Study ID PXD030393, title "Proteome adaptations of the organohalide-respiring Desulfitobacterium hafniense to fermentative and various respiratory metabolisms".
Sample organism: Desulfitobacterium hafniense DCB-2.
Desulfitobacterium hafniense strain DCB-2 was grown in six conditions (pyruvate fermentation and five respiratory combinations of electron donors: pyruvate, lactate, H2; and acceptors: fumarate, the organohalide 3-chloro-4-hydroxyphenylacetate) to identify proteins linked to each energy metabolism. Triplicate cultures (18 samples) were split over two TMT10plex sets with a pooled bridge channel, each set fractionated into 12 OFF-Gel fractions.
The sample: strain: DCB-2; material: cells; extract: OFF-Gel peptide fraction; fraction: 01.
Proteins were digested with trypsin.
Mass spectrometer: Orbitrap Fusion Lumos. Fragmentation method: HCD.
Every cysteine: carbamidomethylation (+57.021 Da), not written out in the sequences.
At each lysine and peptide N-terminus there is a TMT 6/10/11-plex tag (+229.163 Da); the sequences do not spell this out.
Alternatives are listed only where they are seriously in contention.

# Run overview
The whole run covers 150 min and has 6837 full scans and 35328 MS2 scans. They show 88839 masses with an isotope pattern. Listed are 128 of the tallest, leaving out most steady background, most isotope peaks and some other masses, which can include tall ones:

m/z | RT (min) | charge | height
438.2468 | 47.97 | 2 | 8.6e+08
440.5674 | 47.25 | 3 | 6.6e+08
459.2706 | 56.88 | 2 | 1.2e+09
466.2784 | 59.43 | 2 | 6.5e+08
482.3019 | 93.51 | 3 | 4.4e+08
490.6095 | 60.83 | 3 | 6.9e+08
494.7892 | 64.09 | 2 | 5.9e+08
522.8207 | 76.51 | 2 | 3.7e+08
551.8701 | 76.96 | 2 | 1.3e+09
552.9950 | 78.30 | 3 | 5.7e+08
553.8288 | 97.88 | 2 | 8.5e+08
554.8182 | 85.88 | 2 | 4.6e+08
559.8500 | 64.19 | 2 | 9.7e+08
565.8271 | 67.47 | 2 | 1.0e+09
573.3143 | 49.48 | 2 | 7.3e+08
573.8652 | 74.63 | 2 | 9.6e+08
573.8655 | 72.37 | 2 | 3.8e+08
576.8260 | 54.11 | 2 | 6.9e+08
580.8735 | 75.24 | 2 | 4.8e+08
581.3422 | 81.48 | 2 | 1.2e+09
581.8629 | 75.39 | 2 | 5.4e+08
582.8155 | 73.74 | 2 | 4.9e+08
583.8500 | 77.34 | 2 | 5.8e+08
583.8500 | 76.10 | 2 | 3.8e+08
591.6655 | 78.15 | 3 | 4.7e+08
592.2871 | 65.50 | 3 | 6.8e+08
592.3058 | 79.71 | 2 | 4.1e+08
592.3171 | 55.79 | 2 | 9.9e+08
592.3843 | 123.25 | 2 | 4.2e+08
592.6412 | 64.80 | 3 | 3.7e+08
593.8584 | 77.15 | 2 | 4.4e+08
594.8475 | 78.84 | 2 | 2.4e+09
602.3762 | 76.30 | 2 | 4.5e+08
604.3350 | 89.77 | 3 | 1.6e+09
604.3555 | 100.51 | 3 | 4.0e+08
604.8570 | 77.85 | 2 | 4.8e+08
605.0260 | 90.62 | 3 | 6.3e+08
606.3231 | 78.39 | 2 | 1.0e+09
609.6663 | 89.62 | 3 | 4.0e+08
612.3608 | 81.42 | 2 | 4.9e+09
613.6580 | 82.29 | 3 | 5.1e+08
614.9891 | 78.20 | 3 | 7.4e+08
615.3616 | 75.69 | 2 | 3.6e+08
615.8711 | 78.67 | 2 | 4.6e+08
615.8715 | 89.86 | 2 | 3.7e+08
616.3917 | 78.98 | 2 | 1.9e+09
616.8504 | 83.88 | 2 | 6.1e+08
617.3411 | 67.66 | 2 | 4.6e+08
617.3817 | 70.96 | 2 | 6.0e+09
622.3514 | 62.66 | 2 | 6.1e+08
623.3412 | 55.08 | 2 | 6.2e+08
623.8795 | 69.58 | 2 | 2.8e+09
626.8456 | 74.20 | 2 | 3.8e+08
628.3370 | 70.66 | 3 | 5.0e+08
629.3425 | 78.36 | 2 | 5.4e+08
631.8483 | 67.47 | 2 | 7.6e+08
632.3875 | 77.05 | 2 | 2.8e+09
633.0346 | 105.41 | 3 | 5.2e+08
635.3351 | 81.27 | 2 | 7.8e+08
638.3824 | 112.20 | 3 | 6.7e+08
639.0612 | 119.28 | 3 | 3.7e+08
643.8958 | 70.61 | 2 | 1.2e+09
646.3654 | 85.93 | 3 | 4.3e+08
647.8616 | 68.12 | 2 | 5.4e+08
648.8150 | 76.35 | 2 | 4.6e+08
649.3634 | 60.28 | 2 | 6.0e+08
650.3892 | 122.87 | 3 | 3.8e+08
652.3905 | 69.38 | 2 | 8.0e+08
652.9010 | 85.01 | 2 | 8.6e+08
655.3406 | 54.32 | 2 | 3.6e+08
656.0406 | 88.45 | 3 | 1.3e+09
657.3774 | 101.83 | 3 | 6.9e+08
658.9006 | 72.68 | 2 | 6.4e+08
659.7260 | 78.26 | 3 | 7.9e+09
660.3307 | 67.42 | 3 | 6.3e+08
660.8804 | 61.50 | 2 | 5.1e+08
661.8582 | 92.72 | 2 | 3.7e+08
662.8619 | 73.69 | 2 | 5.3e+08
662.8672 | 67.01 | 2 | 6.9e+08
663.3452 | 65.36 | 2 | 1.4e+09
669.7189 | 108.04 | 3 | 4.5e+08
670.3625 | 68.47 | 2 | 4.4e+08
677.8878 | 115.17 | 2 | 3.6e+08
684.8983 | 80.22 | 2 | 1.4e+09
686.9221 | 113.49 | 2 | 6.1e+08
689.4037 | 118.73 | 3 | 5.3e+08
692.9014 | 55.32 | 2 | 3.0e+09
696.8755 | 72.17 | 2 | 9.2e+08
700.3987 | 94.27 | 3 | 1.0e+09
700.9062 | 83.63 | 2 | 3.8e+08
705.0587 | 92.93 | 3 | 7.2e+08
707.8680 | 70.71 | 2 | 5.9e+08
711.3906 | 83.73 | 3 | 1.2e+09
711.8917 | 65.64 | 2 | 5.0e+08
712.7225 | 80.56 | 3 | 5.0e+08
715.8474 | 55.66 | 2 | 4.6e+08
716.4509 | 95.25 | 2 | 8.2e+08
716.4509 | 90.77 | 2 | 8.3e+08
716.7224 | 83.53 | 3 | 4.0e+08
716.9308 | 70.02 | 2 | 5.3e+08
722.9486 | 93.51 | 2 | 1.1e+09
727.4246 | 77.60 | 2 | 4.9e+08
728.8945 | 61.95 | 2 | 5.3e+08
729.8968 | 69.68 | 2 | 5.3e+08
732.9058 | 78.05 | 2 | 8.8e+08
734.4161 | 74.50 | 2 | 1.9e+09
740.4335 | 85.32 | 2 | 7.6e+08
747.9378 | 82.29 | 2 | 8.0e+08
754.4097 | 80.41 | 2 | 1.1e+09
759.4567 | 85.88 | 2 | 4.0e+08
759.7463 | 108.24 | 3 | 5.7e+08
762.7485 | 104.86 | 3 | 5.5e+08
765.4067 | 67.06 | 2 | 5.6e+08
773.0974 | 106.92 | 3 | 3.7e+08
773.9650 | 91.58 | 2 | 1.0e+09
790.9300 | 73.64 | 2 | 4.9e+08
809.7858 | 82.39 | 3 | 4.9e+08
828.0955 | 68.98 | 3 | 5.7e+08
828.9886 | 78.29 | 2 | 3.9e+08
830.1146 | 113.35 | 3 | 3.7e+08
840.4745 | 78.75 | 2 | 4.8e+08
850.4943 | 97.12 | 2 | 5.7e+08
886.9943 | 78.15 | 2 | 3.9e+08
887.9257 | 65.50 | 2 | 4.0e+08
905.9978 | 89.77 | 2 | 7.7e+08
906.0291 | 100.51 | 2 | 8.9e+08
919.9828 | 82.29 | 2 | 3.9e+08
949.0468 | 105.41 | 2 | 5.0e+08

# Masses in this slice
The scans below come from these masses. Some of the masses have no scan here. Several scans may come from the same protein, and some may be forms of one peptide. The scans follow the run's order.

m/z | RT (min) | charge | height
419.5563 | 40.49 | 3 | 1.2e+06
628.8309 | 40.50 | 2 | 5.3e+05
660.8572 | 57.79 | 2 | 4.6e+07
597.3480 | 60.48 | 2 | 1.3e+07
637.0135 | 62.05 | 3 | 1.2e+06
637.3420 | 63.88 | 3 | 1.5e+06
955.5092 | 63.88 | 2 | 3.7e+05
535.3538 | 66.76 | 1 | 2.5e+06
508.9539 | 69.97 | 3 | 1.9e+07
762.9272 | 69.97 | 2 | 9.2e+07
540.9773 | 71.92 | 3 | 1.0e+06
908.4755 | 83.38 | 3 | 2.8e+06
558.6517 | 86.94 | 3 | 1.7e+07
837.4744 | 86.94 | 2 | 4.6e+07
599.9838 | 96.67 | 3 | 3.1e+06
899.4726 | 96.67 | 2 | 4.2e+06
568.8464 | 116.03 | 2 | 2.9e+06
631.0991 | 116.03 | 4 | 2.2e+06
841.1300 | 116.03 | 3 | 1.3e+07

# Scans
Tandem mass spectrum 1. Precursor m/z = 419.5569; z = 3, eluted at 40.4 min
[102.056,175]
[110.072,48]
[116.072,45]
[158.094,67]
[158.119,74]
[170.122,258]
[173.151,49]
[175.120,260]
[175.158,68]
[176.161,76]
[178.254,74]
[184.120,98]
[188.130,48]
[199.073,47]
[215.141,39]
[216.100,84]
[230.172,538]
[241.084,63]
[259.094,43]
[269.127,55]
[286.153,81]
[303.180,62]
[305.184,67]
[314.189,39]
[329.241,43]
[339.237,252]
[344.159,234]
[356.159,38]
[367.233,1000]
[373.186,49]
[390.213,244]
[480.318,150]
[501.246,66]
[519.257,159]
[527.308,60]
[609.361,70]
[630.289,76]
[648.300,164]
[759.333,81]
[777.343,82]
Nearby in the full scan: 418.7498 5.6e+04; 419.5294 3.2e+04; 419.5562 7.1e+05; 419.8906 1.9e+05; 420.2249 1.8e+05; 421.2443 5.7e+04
Peak identities: 175.120 [y1 +R], 303.180 [y2 +Q], 390.213 [y3 +S], 519.257 [y4 +E], 648.300 [y5 +E], 777.343 [y6 +E], 367.233 [b1 +H], 184.120 [b1^2+], 480.318 [b2 +L], 609.361 [b3 +E], 305.184 [b3^2+], 158.094 [y1-NH3], 286.153 [y2-NH3], 373.186 [y3-NH3], 501.246 [y4-H2O], 630.289 [y5-H2O], 759.333 [y6-H2O], 339.237 [a1], 216.100 [int. SQ], 241.084 [int. EE-H2O], 259.094 [int. EE], 102.056 [immonium E], 110.072 [immonium H], 230.172 [tag ion]
ID: HLEEESQR
Confidence: 0.99
Other contenders: none
Source protein: Methyl-accepting chemotaxis sensory transducer (Dhaf_3136, B8G098)

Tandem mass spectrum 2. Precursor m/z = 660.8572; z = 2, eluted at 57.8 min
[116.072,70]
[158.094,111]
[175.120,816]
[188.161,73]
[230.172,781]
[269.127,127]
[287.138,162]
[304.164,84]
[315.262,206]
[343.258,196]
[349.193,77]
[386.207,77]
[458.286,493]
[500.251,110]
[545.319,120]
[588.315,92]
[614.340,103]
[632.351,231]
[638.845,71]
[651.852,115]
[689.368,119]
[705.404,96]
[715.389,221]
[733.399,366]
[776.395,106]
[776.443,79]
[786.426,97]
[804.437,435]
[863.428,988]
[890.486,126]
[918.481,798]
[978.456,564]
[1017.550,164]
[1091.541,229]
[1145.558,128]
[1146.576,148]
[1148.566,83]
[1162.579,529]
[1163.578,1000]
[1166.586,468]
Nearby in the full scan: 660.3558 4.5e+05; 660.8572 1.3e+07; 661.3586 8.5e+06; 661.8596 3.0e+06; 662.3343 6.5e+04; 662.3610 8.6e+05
Peak identities: 175.120 [y1 +R], 304.164 [y2 +E], 588.315 [y5 +ANV], 689.368 [y6 +T], 776.395 [y7 +S], 863.428 [y8 +S], 978.456 [y9 +D], 343.258 [b1 +I], 458.286 [b2 +D], 545.319 [b3 +S], 632.351 [b4 +S], 733.399 [b5 +T], 804.437 [b6 +A], 918.481 [b7 +N], 1017.550 [b8 +V], 158.094 [y1-NH3], 287.138 [y2-NH3], 386.207 [y3-NH3], 500.251 [y4-NH3], 614.340 [b4-H2O], 715.389 [b5-H2O], 786.426 [b6-H2O], 315.262 [a1], 705.404 [a5], 776.443 [a6], 890.486 [a7], 651.852 [parent-H2O^2+], 230.172 [tag ion]
ID: IDSSTANVER
Confidence: 0.99
Other contenders: none
Source protein: Methyl-accepting chemotaxis sensory transducer (Dhaf_3136, B8G098)

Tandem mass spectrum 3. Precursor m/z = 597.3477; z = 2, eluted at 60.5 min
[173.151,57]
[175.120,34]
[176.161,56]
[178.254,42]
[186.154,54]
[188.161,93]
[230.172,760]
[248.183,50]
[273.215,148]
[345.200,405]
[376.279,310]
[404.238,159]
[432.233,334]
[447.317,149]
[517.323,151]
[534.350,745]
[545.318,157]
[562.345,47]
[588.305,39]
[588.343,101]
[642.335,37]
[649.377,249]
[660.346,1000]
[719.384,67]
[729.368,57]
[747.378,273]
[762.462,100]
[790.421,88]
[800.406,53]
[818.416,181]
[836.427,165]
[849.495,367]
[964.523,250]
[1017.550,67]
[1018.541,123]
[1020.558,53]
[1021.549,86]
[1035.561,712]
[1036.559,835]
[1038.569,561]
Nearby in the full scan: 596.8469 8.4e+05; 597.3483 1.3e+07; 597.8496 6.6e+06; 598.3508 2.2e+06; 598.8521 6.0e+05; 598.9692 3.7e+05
Peak identities: 376.279 [y1 +K], 447.317 [y2 +A], 534.350 [y3 +S], 649.377 [y4 +D], 762.462 [y5 +L], 849.495 [y6 +S], 345.200 [b1 +D], 432.233 [b2 +S], 545.318 [b3 +L], 660.346 [b4 +D], 747.378 [b5 +S], 818.416 [b6 +A], 642.335 [b4-H2O], 729.368 [b5-H2O], 800.406 [b6-H2O], 404.238 [a2], 517.323 [a3], 719.384 [a5], 790.421 [a6], 588.343 [parent-H2O^2+], 230.172 [tag ion]
ID: DSLDSAK
Confidence: 0.99
Other contenders: none
Source protein: Efflux transporter, RND family, MFP subunit (Dhaf_4521, B8FWM4)

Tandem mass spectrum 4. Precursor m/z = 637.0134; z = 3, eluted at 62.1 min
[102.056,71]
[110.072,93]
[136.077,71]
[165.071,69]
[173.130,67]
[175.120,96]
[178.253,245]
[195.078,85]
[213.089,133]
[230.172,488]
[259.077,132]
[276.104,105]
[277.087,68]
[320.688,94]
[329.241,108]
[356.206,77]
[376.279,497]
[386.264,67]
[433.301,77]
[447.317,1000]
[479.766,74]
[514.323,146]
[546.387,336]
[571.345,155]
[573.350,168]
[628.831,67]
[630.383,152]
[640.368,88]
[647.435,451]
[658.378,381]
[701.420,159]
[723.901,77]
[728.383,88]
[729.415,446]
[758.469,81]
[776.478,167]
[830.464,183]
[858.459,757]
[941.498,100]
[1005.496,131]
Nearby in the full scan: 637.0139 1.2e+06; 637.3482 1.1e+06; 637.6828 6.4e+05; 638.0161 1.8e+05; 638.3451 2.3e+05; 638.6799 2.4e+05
Peak identities: 376.279 [y1 +K], 447.317 [y2 +A], 546.387 [y3 +V], 647.435 [y4 +T], 776.478 [y5 +E], 329.241 [b1 +V], 386.264 [b2 +G], 514.323 [b3 +Q], 571.345 [b4 +G], 658.378 [b5 +S], 729.415 [b6 +A], 858.459 [b7 +E], 1005.496 [b8 +M(ox)], 758.469 [y5-H2O], 640.368 [b5-H2O], 941.498 [b8-CH4SO], 630.383 [a5], 701.420 [a6], 830.464 [a7], 259.077 [int. EM(ox)-H2O], 276.104 [int. M(ox)Q], 277.087 [int. EM(ox)], 102.056 [immonium E], 230.172 [tag ion]
ID: VGQGSAEM(ox)QETVAK
Confidence: 0.99
Other contenders: none
Source protein: Methyl-accepting chemotaxis sensory transducer (Dhaf_3136, B8G098)

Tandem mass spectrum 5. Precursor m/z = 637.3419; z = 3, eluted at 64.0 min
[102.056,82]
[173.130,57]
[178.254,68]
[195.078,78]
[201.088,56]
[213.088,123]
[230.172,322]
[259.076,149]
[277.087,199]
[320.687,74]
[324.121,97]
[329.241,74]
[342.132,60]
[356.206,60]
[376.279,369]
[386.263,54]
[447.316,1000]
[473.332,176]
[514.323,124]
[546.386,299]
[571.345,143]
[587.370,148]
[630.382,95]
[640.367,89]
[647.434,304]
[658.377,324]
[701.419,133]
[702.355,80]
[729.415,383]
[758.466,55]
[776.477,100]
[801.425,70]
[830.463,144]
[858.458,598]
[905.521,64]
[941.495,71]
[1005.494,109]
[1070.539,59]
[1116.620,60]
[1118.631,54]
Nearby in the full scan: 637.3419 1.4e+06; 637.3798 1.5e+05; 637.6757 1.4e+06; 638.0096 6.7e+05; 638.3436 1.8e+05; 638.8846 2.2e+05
Compared with scan 4, this peptide measures about 0.99 Da heavier. The peaks in common include that scan's b6, b7, b8, y1, y2, y3, y4 and y5.
Peak identities: 376.279 [y1 +K], 447.316 [y2 +A], 546.386 [y3 +V], 647.434 [y4 +T], 776.477 [y5 +E], 905.521 [y6 +Q(deam)], 329.241 [b1 +V], 386.263 [b2 +G], 514.323 [b3 +Q], 571.345 [b4 +G], 658.377 [b5 +S], 729.415 [b6 +A], 858.458 [b7 +E], 1005.494 [b8 +M(ox)], 758.466 [y5-H2O], 640.367 [b5-H2O], 941.495 [b8-CH4SO], 1070.539 [b9-CH4SO], 630.382 [a5], 701.419 [a6], 830.463 [a7], 201.088 [int. AE], 259.076 [int. EM(ox)-H2O], 277.087 [int. EM(ox)], 102.056 [immonium E], 230.172 [tag ion]
ID: VGQGSAEM(ox)Q(deam)ETVAK
Confidence: 0.99
Other contenders: none
Source protein: Methyl-accepting chemotaxis sensory transducer (Dhaf_3136, B8G098)

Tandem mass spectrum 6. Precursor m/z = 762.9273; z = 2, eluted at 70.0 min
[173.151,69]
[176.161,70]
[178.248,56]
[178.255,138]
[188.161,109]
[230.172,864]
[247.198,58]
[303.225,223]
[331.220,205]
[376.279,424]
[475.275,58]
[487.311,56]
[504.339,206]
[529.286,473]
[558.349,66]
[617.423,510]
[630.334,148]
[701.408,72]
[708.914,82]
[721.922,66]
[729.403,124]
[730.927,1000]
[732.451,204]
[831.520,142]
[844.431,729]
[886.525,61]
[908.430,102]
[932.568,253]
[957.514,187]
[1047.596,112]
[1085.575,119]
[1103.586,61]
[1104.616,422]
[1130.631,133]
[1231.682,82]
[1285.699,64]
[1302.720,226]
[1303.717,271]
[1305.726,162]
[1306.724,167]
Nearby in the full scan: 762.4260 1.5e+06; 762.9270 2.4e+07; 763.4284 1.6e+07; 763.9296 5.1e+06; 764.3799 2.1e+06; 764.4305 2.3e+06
Peak identities: 376.279 [y1 +K], 504.339 [y2 +Q], 617.423 [y3 +L], 732.451 [y4 +D], 831.520 [y5 +V], 932.568 [y6 +T], 1047.596 [y7 +D], 331.220 [b1 +T], 908.430 [b6], 487.311 [y2-NH3], 1130.631 [y8-CH4SO], 529.286 [b3-CH4SO], 630.334 [b4-CH4SO], 729.403 [b5-CH4SO], 844.431 [b6-CH4SO], 957.514 [b7-CH4SO], 1085.575 [b8-CH4SO], 303.225 [a1], 730.927 [parent-CH4SO^2+], 230.172 [tag ion]
ID: TM(ox)DTVDLQK
Confidence: 0.99
Other contenders: none
Source protein: Efflux transporter, RND family, MFP subunit (Dhaf_4521, B8FWM4)

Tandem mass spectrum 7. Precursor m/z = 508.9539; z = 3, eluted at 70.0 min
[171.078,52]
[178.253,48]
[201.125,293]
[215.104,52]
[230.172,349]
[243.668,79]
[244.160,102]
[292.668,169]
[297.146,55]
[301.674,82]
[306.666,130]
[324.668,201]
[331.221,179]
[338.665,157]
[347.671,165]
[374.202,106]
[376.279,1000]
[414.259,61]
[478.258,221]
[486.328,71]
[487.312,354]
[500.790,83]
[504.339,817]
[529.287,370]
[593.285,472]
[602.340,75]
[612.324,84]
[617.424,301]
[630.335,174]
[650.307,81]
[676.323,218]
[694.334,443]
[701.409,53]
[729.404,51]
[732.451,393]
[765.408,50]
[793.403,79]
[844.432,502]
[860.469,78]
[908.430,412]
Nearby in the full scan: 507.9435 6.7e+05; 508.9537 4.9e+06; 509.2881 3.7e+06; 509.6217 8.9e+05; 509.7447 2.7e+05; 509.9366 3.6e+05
Same neutral mass as scan 6, at another charge and at about the same time. The peaks in common include scan 6's b1, b6, y1, y2, y3 and y4.
Peak identities: 376.279 [y1 +K], 504.339 [y2 +Q], 617.424 [y3 +L], 732.451 [y4 +D], 331.221 [b1 +T], 478.258 [b2 +M(ox)], 593.285 [b3 +D], 694.334 [b4 +T], 793.403 [b5 +V], 908.430 [b6 +D], 486.328 [y2-H2O], 487.312 [y2-NH3], 244.160 [y2-NH3^2+], 414.259 [b2-CH4SO], 529.287 [b3-CH4SO], 630.335 [b4-CH4SO], 676.323 [b4-H2O], 729.404 [b5-CH4SO], 844.432 [b6-CH4SO], 765.408 [a5], 201.125 [int. TV], 215.104 [int. VD], 230.172 [tag ion]
ID: TM(ox)DTVDLQK
Confidence: 0.99
Other contenders: none
Source protein: Efflux transporter, RND family, MFP subunit (Dhaf_4521, B8FWM4)

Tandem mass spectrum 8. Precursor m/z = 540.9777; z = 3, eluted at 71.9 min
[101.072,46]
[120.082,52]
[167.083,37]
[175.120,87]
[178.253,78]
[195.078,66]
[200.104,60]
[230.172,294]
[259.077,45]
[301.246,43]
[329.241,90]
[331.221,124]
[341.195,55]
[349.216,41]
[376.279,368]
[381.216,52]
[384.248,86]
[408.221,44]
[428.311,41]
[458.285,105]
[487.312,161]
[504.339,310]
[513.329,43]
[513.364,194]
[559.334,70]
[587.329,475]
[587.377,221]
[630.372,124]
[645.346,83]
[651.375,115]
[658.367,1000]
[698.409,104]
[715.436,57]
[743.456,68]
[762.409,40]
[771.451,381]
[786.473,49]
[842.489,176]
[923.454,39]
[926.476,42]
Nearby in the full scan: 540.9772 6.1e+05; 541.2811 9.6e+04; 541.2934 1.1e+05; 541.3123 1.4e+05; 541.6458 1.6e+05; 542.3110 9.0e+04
Peak identities: 376.279 [y1 +K], 504.339 [y2 +Q], 651.375 [y3 +M(ox)], 329.241 [b1 +V], 458.285 [b2 +E], 587.329 [b3 +E], 658.367 [b4 +A], 771.451 [b5 +I], 842.489 [b6 +A], 487.312 [y2-NH3], 587.377 [y3-CH4SO], 715.436 [y4-CH4SO], 762.409 [y4-NH3], 786.473 [y5-CH4SO], 301.246 [a1], 559.334 [a3], 630.372 [a4], 743.456 [a5], 200.104 [int. AQ], 101.072 [immonium Q], 230.172 [tag ion]
ID: VEEAIAQM(ox)QK
Confidence: 0.99
Other contenders: none
Source protein: Methyl-accepting chemotaxis sensory transducer (Dhaf_3136, B8G098)

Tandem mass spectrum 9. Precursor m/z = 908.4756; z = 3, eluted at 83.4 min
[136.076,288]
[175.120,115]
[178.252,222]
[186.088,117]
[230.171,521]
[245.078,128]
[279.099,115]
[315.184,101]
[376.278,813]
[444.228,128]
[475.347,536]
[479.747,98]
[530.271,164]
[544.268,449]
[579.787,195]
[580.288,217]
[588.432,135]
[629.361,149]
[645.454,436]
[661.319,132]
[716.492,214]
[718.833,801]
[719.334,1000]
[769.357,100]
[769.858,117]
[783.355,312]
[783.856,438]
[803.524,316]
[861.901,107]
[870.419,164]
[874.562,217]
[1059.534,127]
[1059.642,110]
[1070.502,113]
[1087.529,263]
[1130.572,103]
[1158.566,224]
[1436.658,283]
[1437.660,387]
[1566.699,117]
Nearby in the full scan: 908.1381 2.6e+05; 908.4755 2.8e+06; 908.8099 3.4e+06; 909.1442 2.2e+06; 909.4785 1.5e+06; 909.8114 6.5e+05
Peak identities: 376.278 [y1 +K], 475.347 [y2 +V], 588.432 [y3 +L], 645.454 [y4 +G], 716.492 [y5 +A], 803.524 [y6 +S], 874.562 [y7 +A], 1059.642 [y9 +GQ], 629.361 [b3 +QRD], 315.184 [b3^2+], 444.228 [b5^2+ +EE], 479.747 [b6^2+ +A], 1087.529 [b7 +E], 544.268 [b7^2+], 1158.566 [b8 +A], 579.787 [b8^2+], 661.319 [b9^2+ +Y], 1436.658 [b10 +D], 718.833 [b10^2+], 783.355 [b11^2+ +E], 870.419 [b5-NH3], 1070.502 [b7-NH3], 1059.534 [a7], 1130.572 [a8], 186.088 [int. GQ], 245.078 [int. DE], 279.099 [int. YD], 136.076 [immonium Y], 230.171 [tag ion], 580.288 [b8^2+ isotope], 719.334 [b10^2+ isotope], 783.856 [b11^2+ isotope], 1437.660 [b10 isotope]
ID: QRDEEAEAYDEVGQASAGLVK
Confidence: 0.99
Other contenders: none
Source protein: Methyl-accepting chemotaxis sensory transducer (Dhaf_3136, B8G098)

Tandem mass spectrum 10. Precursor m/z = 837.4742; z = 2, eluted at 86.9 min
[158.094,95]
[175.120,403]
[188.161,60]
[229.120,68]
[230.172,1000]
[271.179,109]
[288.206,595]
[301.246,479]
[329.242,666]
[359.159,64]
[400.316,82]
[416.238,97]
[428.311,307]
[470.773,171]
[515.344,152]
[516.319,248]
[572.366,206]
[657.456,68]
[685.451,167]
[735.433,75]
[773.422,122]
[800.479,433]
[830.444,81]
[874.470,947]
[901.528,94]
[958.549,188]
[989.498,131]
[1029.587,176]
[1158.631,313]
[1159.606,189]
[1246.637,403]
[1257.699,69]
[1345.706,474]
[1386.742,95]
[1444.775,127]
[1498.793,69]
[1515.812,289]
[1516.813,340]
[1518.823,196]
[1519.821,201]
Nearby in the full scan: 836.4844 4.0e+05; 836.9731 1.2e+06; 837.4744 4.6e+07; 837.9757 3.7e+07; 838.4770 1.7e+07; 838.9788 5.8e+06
Peak identities: 175.120 [y1 +R], 288.206 [y2 +I], 516.319 [y4 +VE], 773.422 [y7 +GAE], 874.470 [y8 +T], 989.498 [y9 +D], 1159.606 [y11 +GL], 1246.637 [y12 +S], 1345.706 [y13 +V], 329.242 [b1 +V], 428.311 [b2 +V], 515.344 [b3 +S], 572.366 [b4 +G], 685.451 [b5 +L], 800.479 [b6 +D], 901.528 [b7 +T], 958.549 [b8 +G], 1029.587 [b9 +A], 1158.631 [b10 +E], 1257.699 [b11 +V], 1386.742 [b12 +E], 158.094 [y1-NH3], 271.179 [y2-NH3], 301.246 [a1], 400.316 [a2], 657.456 [a5], 229.120 [int. LD], 359.159 [int. TGAE], 230.172 [tag ion]
ID: VVSGLDTGAEVEIR
Confidence: 0.99
Other contenders: none
Source protein: Efflux transporter, RND family, MFP subunit (Dhaf_4521, B8FWM4)

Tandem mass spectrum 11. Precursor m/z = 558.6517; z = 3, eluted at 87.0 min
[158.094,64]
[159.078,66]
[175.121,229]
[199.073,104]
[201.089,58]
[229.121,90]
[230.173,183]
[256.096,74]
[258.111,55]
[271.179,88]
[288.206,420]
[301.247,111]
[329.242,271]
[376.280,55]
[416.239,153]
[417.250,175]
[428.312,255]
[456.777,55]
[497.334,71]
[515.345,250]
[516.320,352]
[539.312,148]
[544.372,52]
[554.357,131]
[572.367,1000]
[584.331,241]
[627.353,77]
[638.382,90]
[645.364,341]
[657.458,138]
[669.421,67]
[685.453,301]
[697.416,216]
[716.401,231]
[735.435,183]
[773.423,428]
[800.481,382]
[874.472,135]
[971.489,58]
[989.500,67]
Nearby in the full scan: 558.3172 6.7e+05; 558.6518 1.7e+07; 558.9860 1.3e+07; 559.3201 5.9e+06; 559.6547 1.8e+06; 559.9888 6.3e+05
Same neutral mass as scan 10, in a different charge state and at about the same time. The peaks in common include scan 10's b5, b6, y1, y2, y4, y7, y8 and y9.
Peak identities: 175.121 [y1 +R], 288.206 [y2 +I], 417.250 [y3 +E], 516.320 [y4 +V], 645.364 [y5 +E], 716.401 [y6 +A], 773.423 [y7 +G], 874.472 [y8 +T], 989.500 [y9 +D], 329.242 [b1 +V], 428.312 [b2 +V], 515.345 [b3 +S], 572.367 [b4 +G], 685.453 [b5 +L], 800.481 [b6 +D], 158.094 [y1-NH3], 271.179 [y2-NH3], 627.353 [y5-H2O], 971.489 [y9-H2O], 497.334 [b3-H2O], 554.357 [b4-H2O], 301.247 [a1], 544.372 [a4], 657.458 [a5], 159.078 [int. TG], 201.089 [int. AE], 229.121 [int. LD], 258.111 [int. GAE], 230.173 [tag ion]
ID: VVSGLDTGAEVEIR
Confidence: 0.99
Other contenders: none
Source protein: Efflux transporter, RND family, MFP subunit (Dhaf_4521, B8FWM4)

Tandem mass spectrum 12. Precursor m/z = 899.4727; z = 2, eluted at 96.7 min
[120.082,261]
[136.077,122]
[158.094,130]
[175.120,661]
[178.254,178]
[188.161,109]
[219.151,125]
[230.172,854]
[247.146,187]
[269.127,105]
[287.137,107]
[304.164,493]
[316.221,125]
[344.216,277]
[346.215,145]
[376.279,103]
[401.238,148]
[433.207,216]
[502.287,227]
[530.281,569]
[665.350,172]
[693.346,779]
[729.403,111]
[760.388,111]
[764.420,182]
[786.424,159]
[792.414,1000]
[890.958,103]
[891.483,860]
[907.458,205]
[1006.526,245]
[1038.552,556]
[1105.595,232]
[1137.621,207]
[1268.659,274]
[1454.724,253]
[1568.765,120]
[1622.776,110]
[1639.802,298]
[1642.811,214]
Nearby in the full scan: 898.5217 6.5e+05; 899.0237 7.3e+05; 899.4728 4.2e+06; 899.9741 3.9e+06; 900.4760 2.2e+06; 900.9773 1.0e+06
Peak identities: 175.120 [y1 +R], 304.164 [y2 +E], 433.207 [y3 +E], 760.388 [y6 +VVE], 907.458 [y7 +F], 1006.526 [y8 +V], 1105.595 [y9 +V], 1268.659 [y10 +Y], 1454.724 [y12 +GE], 344.216 [b1 +N], 401.238 [b2 +G], 530.281 [b3 +E], 693.346 [b4 +Y], 792.414 [b5 +V], 891.483 [b6 +V], 1038.552 [b7 +F], 1137.621 [b8 +V], 158.094 [y1-NH3], 287.137 [y2-NH3], 316.221 [a1], 502.287 [a3], 665.350 [a4], 764.420 [a5], 890.958 [parent-NH3^2+], 219.151 [int. VF-CO], 247.146 [int. VF], 346.215 [int. VVF], 120.082 [immonium F], 136.077 [immonium Y], 230.172 [tag ion]
ID: NGEYVVFVVEEER
Confidence: 0.99
Other contenders: none
Source protein: Efflux transporter, RND family, MFP subunit (Dhaf_4521, B8FWM4)

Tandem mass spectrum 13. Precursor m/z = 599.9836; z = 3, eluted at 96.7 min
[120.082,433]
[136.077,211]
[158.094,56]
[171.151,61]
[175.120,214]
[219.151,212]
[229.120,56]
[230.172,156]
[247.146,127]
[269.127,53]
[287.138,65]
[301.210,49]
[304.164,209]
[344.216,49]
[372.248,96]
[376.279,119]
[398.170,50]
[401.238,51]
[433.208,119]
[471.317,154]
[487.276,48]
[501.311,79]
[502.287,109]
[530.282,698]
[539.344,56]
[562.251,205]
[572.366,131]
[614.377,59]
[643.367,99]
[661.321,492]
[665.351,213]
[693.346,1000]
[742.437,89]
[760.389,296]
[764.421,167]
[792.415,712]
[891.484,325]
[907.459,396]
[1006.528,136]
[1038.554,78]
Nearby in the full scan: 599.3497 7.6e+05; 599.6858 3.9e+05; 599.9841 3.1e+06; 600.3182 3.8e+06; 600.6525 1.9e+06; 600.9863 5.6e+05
Same neutral mass as scan 12, in a different charge state and at about the same time. The peaks in common include scan 12's b6, b7, y1, y2, y3, y6, y7 and y8.
Peak identities: 175.120 [y1 +R], 304.164 [y2 +E], 433.208 [y3 +E], 562.251 [y4 +E], 661.321 [y5 +V], 760.389 [y6 +V], 907.459 [y7 +F], 1006.528 [y8 +V], 344.216 [b1 +N], 401.238 [b2 +G], 530.282 [b3 +E], 693.346 [b4 +Y], 792.415 [b5 +V], 891.484 [b6 +V], 1038.554 [b7 +F], 158.094 [y1-NH3], 287.138 [y2-NH3], 502.287 [a3], 665.351 [a4], 764.421 [a5], 219.151 [int. VF-CO], 229.120 [int. VE], 247.146 [int. VF], 120.082 [immonium F], 136.077 [immonium Y], 230.172 [tag ion]
ID: NGEYVVFVVEEER
Confidence: 0.99
Other contenders: none
Source protein: Efflux transporter, RND family, MFP subunit (Dhaf_4521, B8FWM4)

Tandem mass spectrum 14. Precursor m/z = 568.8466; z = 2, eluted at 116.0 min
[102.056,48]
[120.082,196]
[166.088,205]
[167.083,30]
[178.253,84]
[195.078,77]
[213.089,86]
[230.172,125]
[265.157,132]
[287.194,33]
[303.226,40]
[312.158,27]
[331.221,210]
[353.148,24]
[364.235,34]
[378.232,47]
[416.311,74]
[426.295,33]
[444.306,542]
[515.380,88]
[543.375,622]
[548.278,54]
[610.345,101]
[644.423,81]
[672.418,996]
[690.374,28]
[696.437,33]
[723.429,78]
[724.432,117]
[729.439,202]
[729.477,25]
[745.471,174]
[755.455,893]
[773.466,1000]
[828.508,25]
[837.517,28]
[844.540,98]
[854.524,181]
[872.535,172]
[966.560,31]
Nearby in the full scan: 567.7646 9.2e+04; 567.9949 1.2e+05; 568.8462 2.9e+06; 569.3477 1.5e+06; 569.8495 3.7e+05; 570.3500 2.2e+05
Peak identities: 166.088 [y1 +F], 265.157 [y2 +V], 331.221 [b1 +T], 444.306 [b2 +L], 543.375 [b3 +V], 672.418 [b4 +E], 773.466 [b5 +T], 872.535 [b6 +V], 426.295 [b2-H2O], 755.455 [b5-H2O], 854.524 [b6-H2O], 303.226 [a1], 416.311 [a2], 515.380 [a3], 644.423 [a4], 745.471 [a5], 844.540 [a6], 102.056 [immonium E], 120.082 [immonium F], 230.172 [tag ion]
ID: TLVETVVF
Confidence: 0.99
Other contenders: none
Source protein: Efflux transporter, RND family, MFP subunit (Dhaf_4521, B8FWM4)

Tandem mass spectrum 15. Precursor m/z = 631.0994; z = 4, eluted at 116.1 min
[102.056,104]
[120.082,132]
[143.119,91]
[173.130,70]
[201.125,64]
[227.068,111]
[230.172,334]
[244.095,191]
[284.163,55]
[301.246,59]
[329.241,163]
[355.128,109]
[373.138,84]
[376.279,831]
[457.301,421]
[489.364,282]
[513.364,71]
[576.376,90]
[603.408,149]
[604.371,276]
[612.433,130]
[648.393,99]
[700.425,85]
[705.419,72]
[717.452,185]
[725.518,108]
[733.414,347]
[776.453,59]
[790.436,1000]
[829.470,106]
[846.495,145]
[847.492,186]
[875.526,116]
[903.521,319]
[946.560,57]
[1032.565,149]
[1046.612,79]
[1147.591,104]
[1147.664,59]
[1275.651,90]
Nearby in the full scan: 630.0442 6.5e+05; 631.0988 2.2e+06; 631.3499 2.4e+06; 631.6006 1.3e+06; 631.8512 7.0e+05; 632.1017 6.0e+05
Peak identities: 376.279 [y1 +K], 489.364 [y2 +L], 603.408 [y3 +N], 717.452 [y4 +N], 846.495 [y5 +E], 1046.612 [y7 +SL], 1147.664 [y8 +T], 329.241 [b1 +V], 457.301 [b2 +Q], 604.371 [b3 +F], 733.414 [b4 +E], 790.436 [b5 +G], 903.521 [b6 +I], 1032.565 [b7 +E], 1147.591 [b8 +D], 1275.651 [b9 +Q], 700.425 [y4-NH3], 829.470 [y5-NH3], 301.246 [a1], 576.376 [a3], 705.419 [a4], 875.526 [a6], 173.130 [int. VT-CO], 201.125 [int. VT], 244.095 [int. DQ], 355.128 [int. EDQ-H2O], 373.138 [int. EDQ], 102.056 [immonium E], 120.082 [immonium F], 230.172 [tag ion]
ID: VQFEGIEDQVTSLENNLK
Confidence: 0.99
Other contenders: none
Source protein: Efflux transporter, RND family, MFP subunit (Dhaf_4521, B8FWM4)

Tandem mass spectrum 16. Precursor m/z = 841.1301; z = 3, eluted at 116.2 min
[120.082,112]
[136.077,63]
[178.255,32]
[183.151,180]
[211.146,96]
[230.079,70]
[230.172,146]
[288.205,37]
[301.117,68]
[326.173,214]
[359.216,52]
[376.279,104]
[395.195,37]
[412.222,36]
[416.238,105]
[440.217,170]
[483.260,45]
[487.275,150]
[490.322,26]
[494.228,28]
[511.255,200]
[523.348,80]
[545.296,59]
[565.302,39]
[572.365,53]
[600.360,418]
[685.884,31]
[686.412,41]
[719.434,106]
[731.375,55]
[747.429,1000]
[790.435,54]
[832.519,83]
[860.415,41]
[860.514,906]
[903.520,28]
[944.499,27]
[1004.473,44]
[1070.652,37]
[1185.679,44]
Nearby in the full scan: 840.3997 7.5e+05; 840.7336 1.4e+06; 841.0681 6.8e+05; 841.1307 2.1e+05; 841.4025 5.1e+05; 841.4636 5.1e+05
The same neutral mass as scan 15, in a different charge state and at about the same time. Shared peaks include that scan's b5, b6 and y1.
Peak identities: 376.279 [y1 +K], 790.435 [b5], 903.520 [b6 +I], 120.082 [immonium F], 230.172 [tag ion]
ID: VQFEGIEDQVTSLENNLK
Confidence: 0.60
Other contenders: something unlisted 0.40
Source protein: Efflux transporter, RND family, MFP subunit (Dhaf_4521, B8FWM4), if the peptide is right

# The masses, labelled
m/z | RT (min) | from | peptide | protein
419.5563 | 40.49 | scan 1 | HLEEESQR | Methyl-accepting chemotaxis sensory transducer (B8G098)
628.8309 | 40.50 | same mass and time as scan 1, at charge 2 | HLEEESQR | Methyl-accepting chemotaxis sensory transducer (B8G098)
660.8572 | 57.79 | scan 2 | IDSSTANVER | Methyl-accepting chemotaxis sensory transducer (B8G098)
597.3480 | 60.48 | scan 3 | DSLDSAK | Efflux transporter, RND family, MFP subunit (B8FWM4)
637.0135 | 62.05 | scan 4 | VGQGSAEM(ox)QETVAK | Methyl-accepting chemotaxis sensory transducer (B8G098)
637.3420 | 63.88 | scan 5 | VGQGSAEM(ox)Q(deam)ETVAK | Methyl-accepting chemotaxis sensory transducer (B8G098)
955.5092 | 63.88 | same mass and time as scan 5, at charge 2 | VGQGSAEM(ox)Q(deam)ETVAK | Methyl-accepting chemotaxis sensory transducer (B8G098)
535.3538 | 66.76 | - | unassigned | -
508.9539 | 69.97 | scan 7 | TM(ox)DTVDLQK | Efflux transporter, RND family, MFP subunit (B8FWM4)
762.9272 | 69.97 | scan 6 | TM(ox)DTVDLQK | Efflux transporter, RND family, MFP subunit (B8FWM4)
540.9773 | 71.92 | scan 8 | VEEAIAQM(ox)QK | Methyl-accepting chemotaxis sensory transducer (B8G098)
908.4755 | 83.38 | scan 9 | QRDEEAEAYDEVGQASAGLVK | Methyl-accepting chemotaxis sensory transducer (B8G098)
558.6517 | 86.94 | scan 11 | VVSGLDTGAEVEIR | Efflux transporter, RND family, MFP subunit (B8FWM4)
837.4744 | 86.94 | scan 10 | VVSGLDTGAEVEIR | Efflux transporter, RND family, MFP subunit (B8FWM4)
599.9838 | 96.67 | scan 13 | NGEYVVFVVEEER | Efflux transporter, RND family, MFP subunit (B8FWM4)
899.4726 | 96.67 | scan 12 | NGEYVVFVVEEER | Efflux transporter, RND family, MFP subunit (B8FWM4)
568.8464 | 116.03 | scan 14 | TLVETVVF | Efflux transporter, RND family, MFP subunit (B8FWM4)
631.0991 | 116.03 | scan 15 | VQFEGIEDQVTSLENNLK | Efflux transporter, RND family, MFP subunit (B8FWM4)
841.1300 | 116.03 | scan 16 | VQFEGIEDQVTSLENNLK (uncertain) | Efflux transporter, RND family, MFP subunit (B8FWM4), if the peptide is right

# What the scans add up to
- Scans 1, 2, 4, 5, 8 and 9: 5 peptides of Methyl-accepting chemotaxis sensory transducer (Dhaf_3136, B8G098). These scans cover residues 343-363, 423-430, 438-447 and 463-486 of its 678 residues.
- Scans 3, 6, 7, 10, 11, 12, 13, 14 and 15: 6 peptides of Efflux transporter, RND family, MFP subunit (Dhaf_4521, B8FWM4). These scans cover residues 49-56, 95-103, 124-130, 148-165, 317-329 and 335-348 of its 379 residues. Scan 16 may belong here too.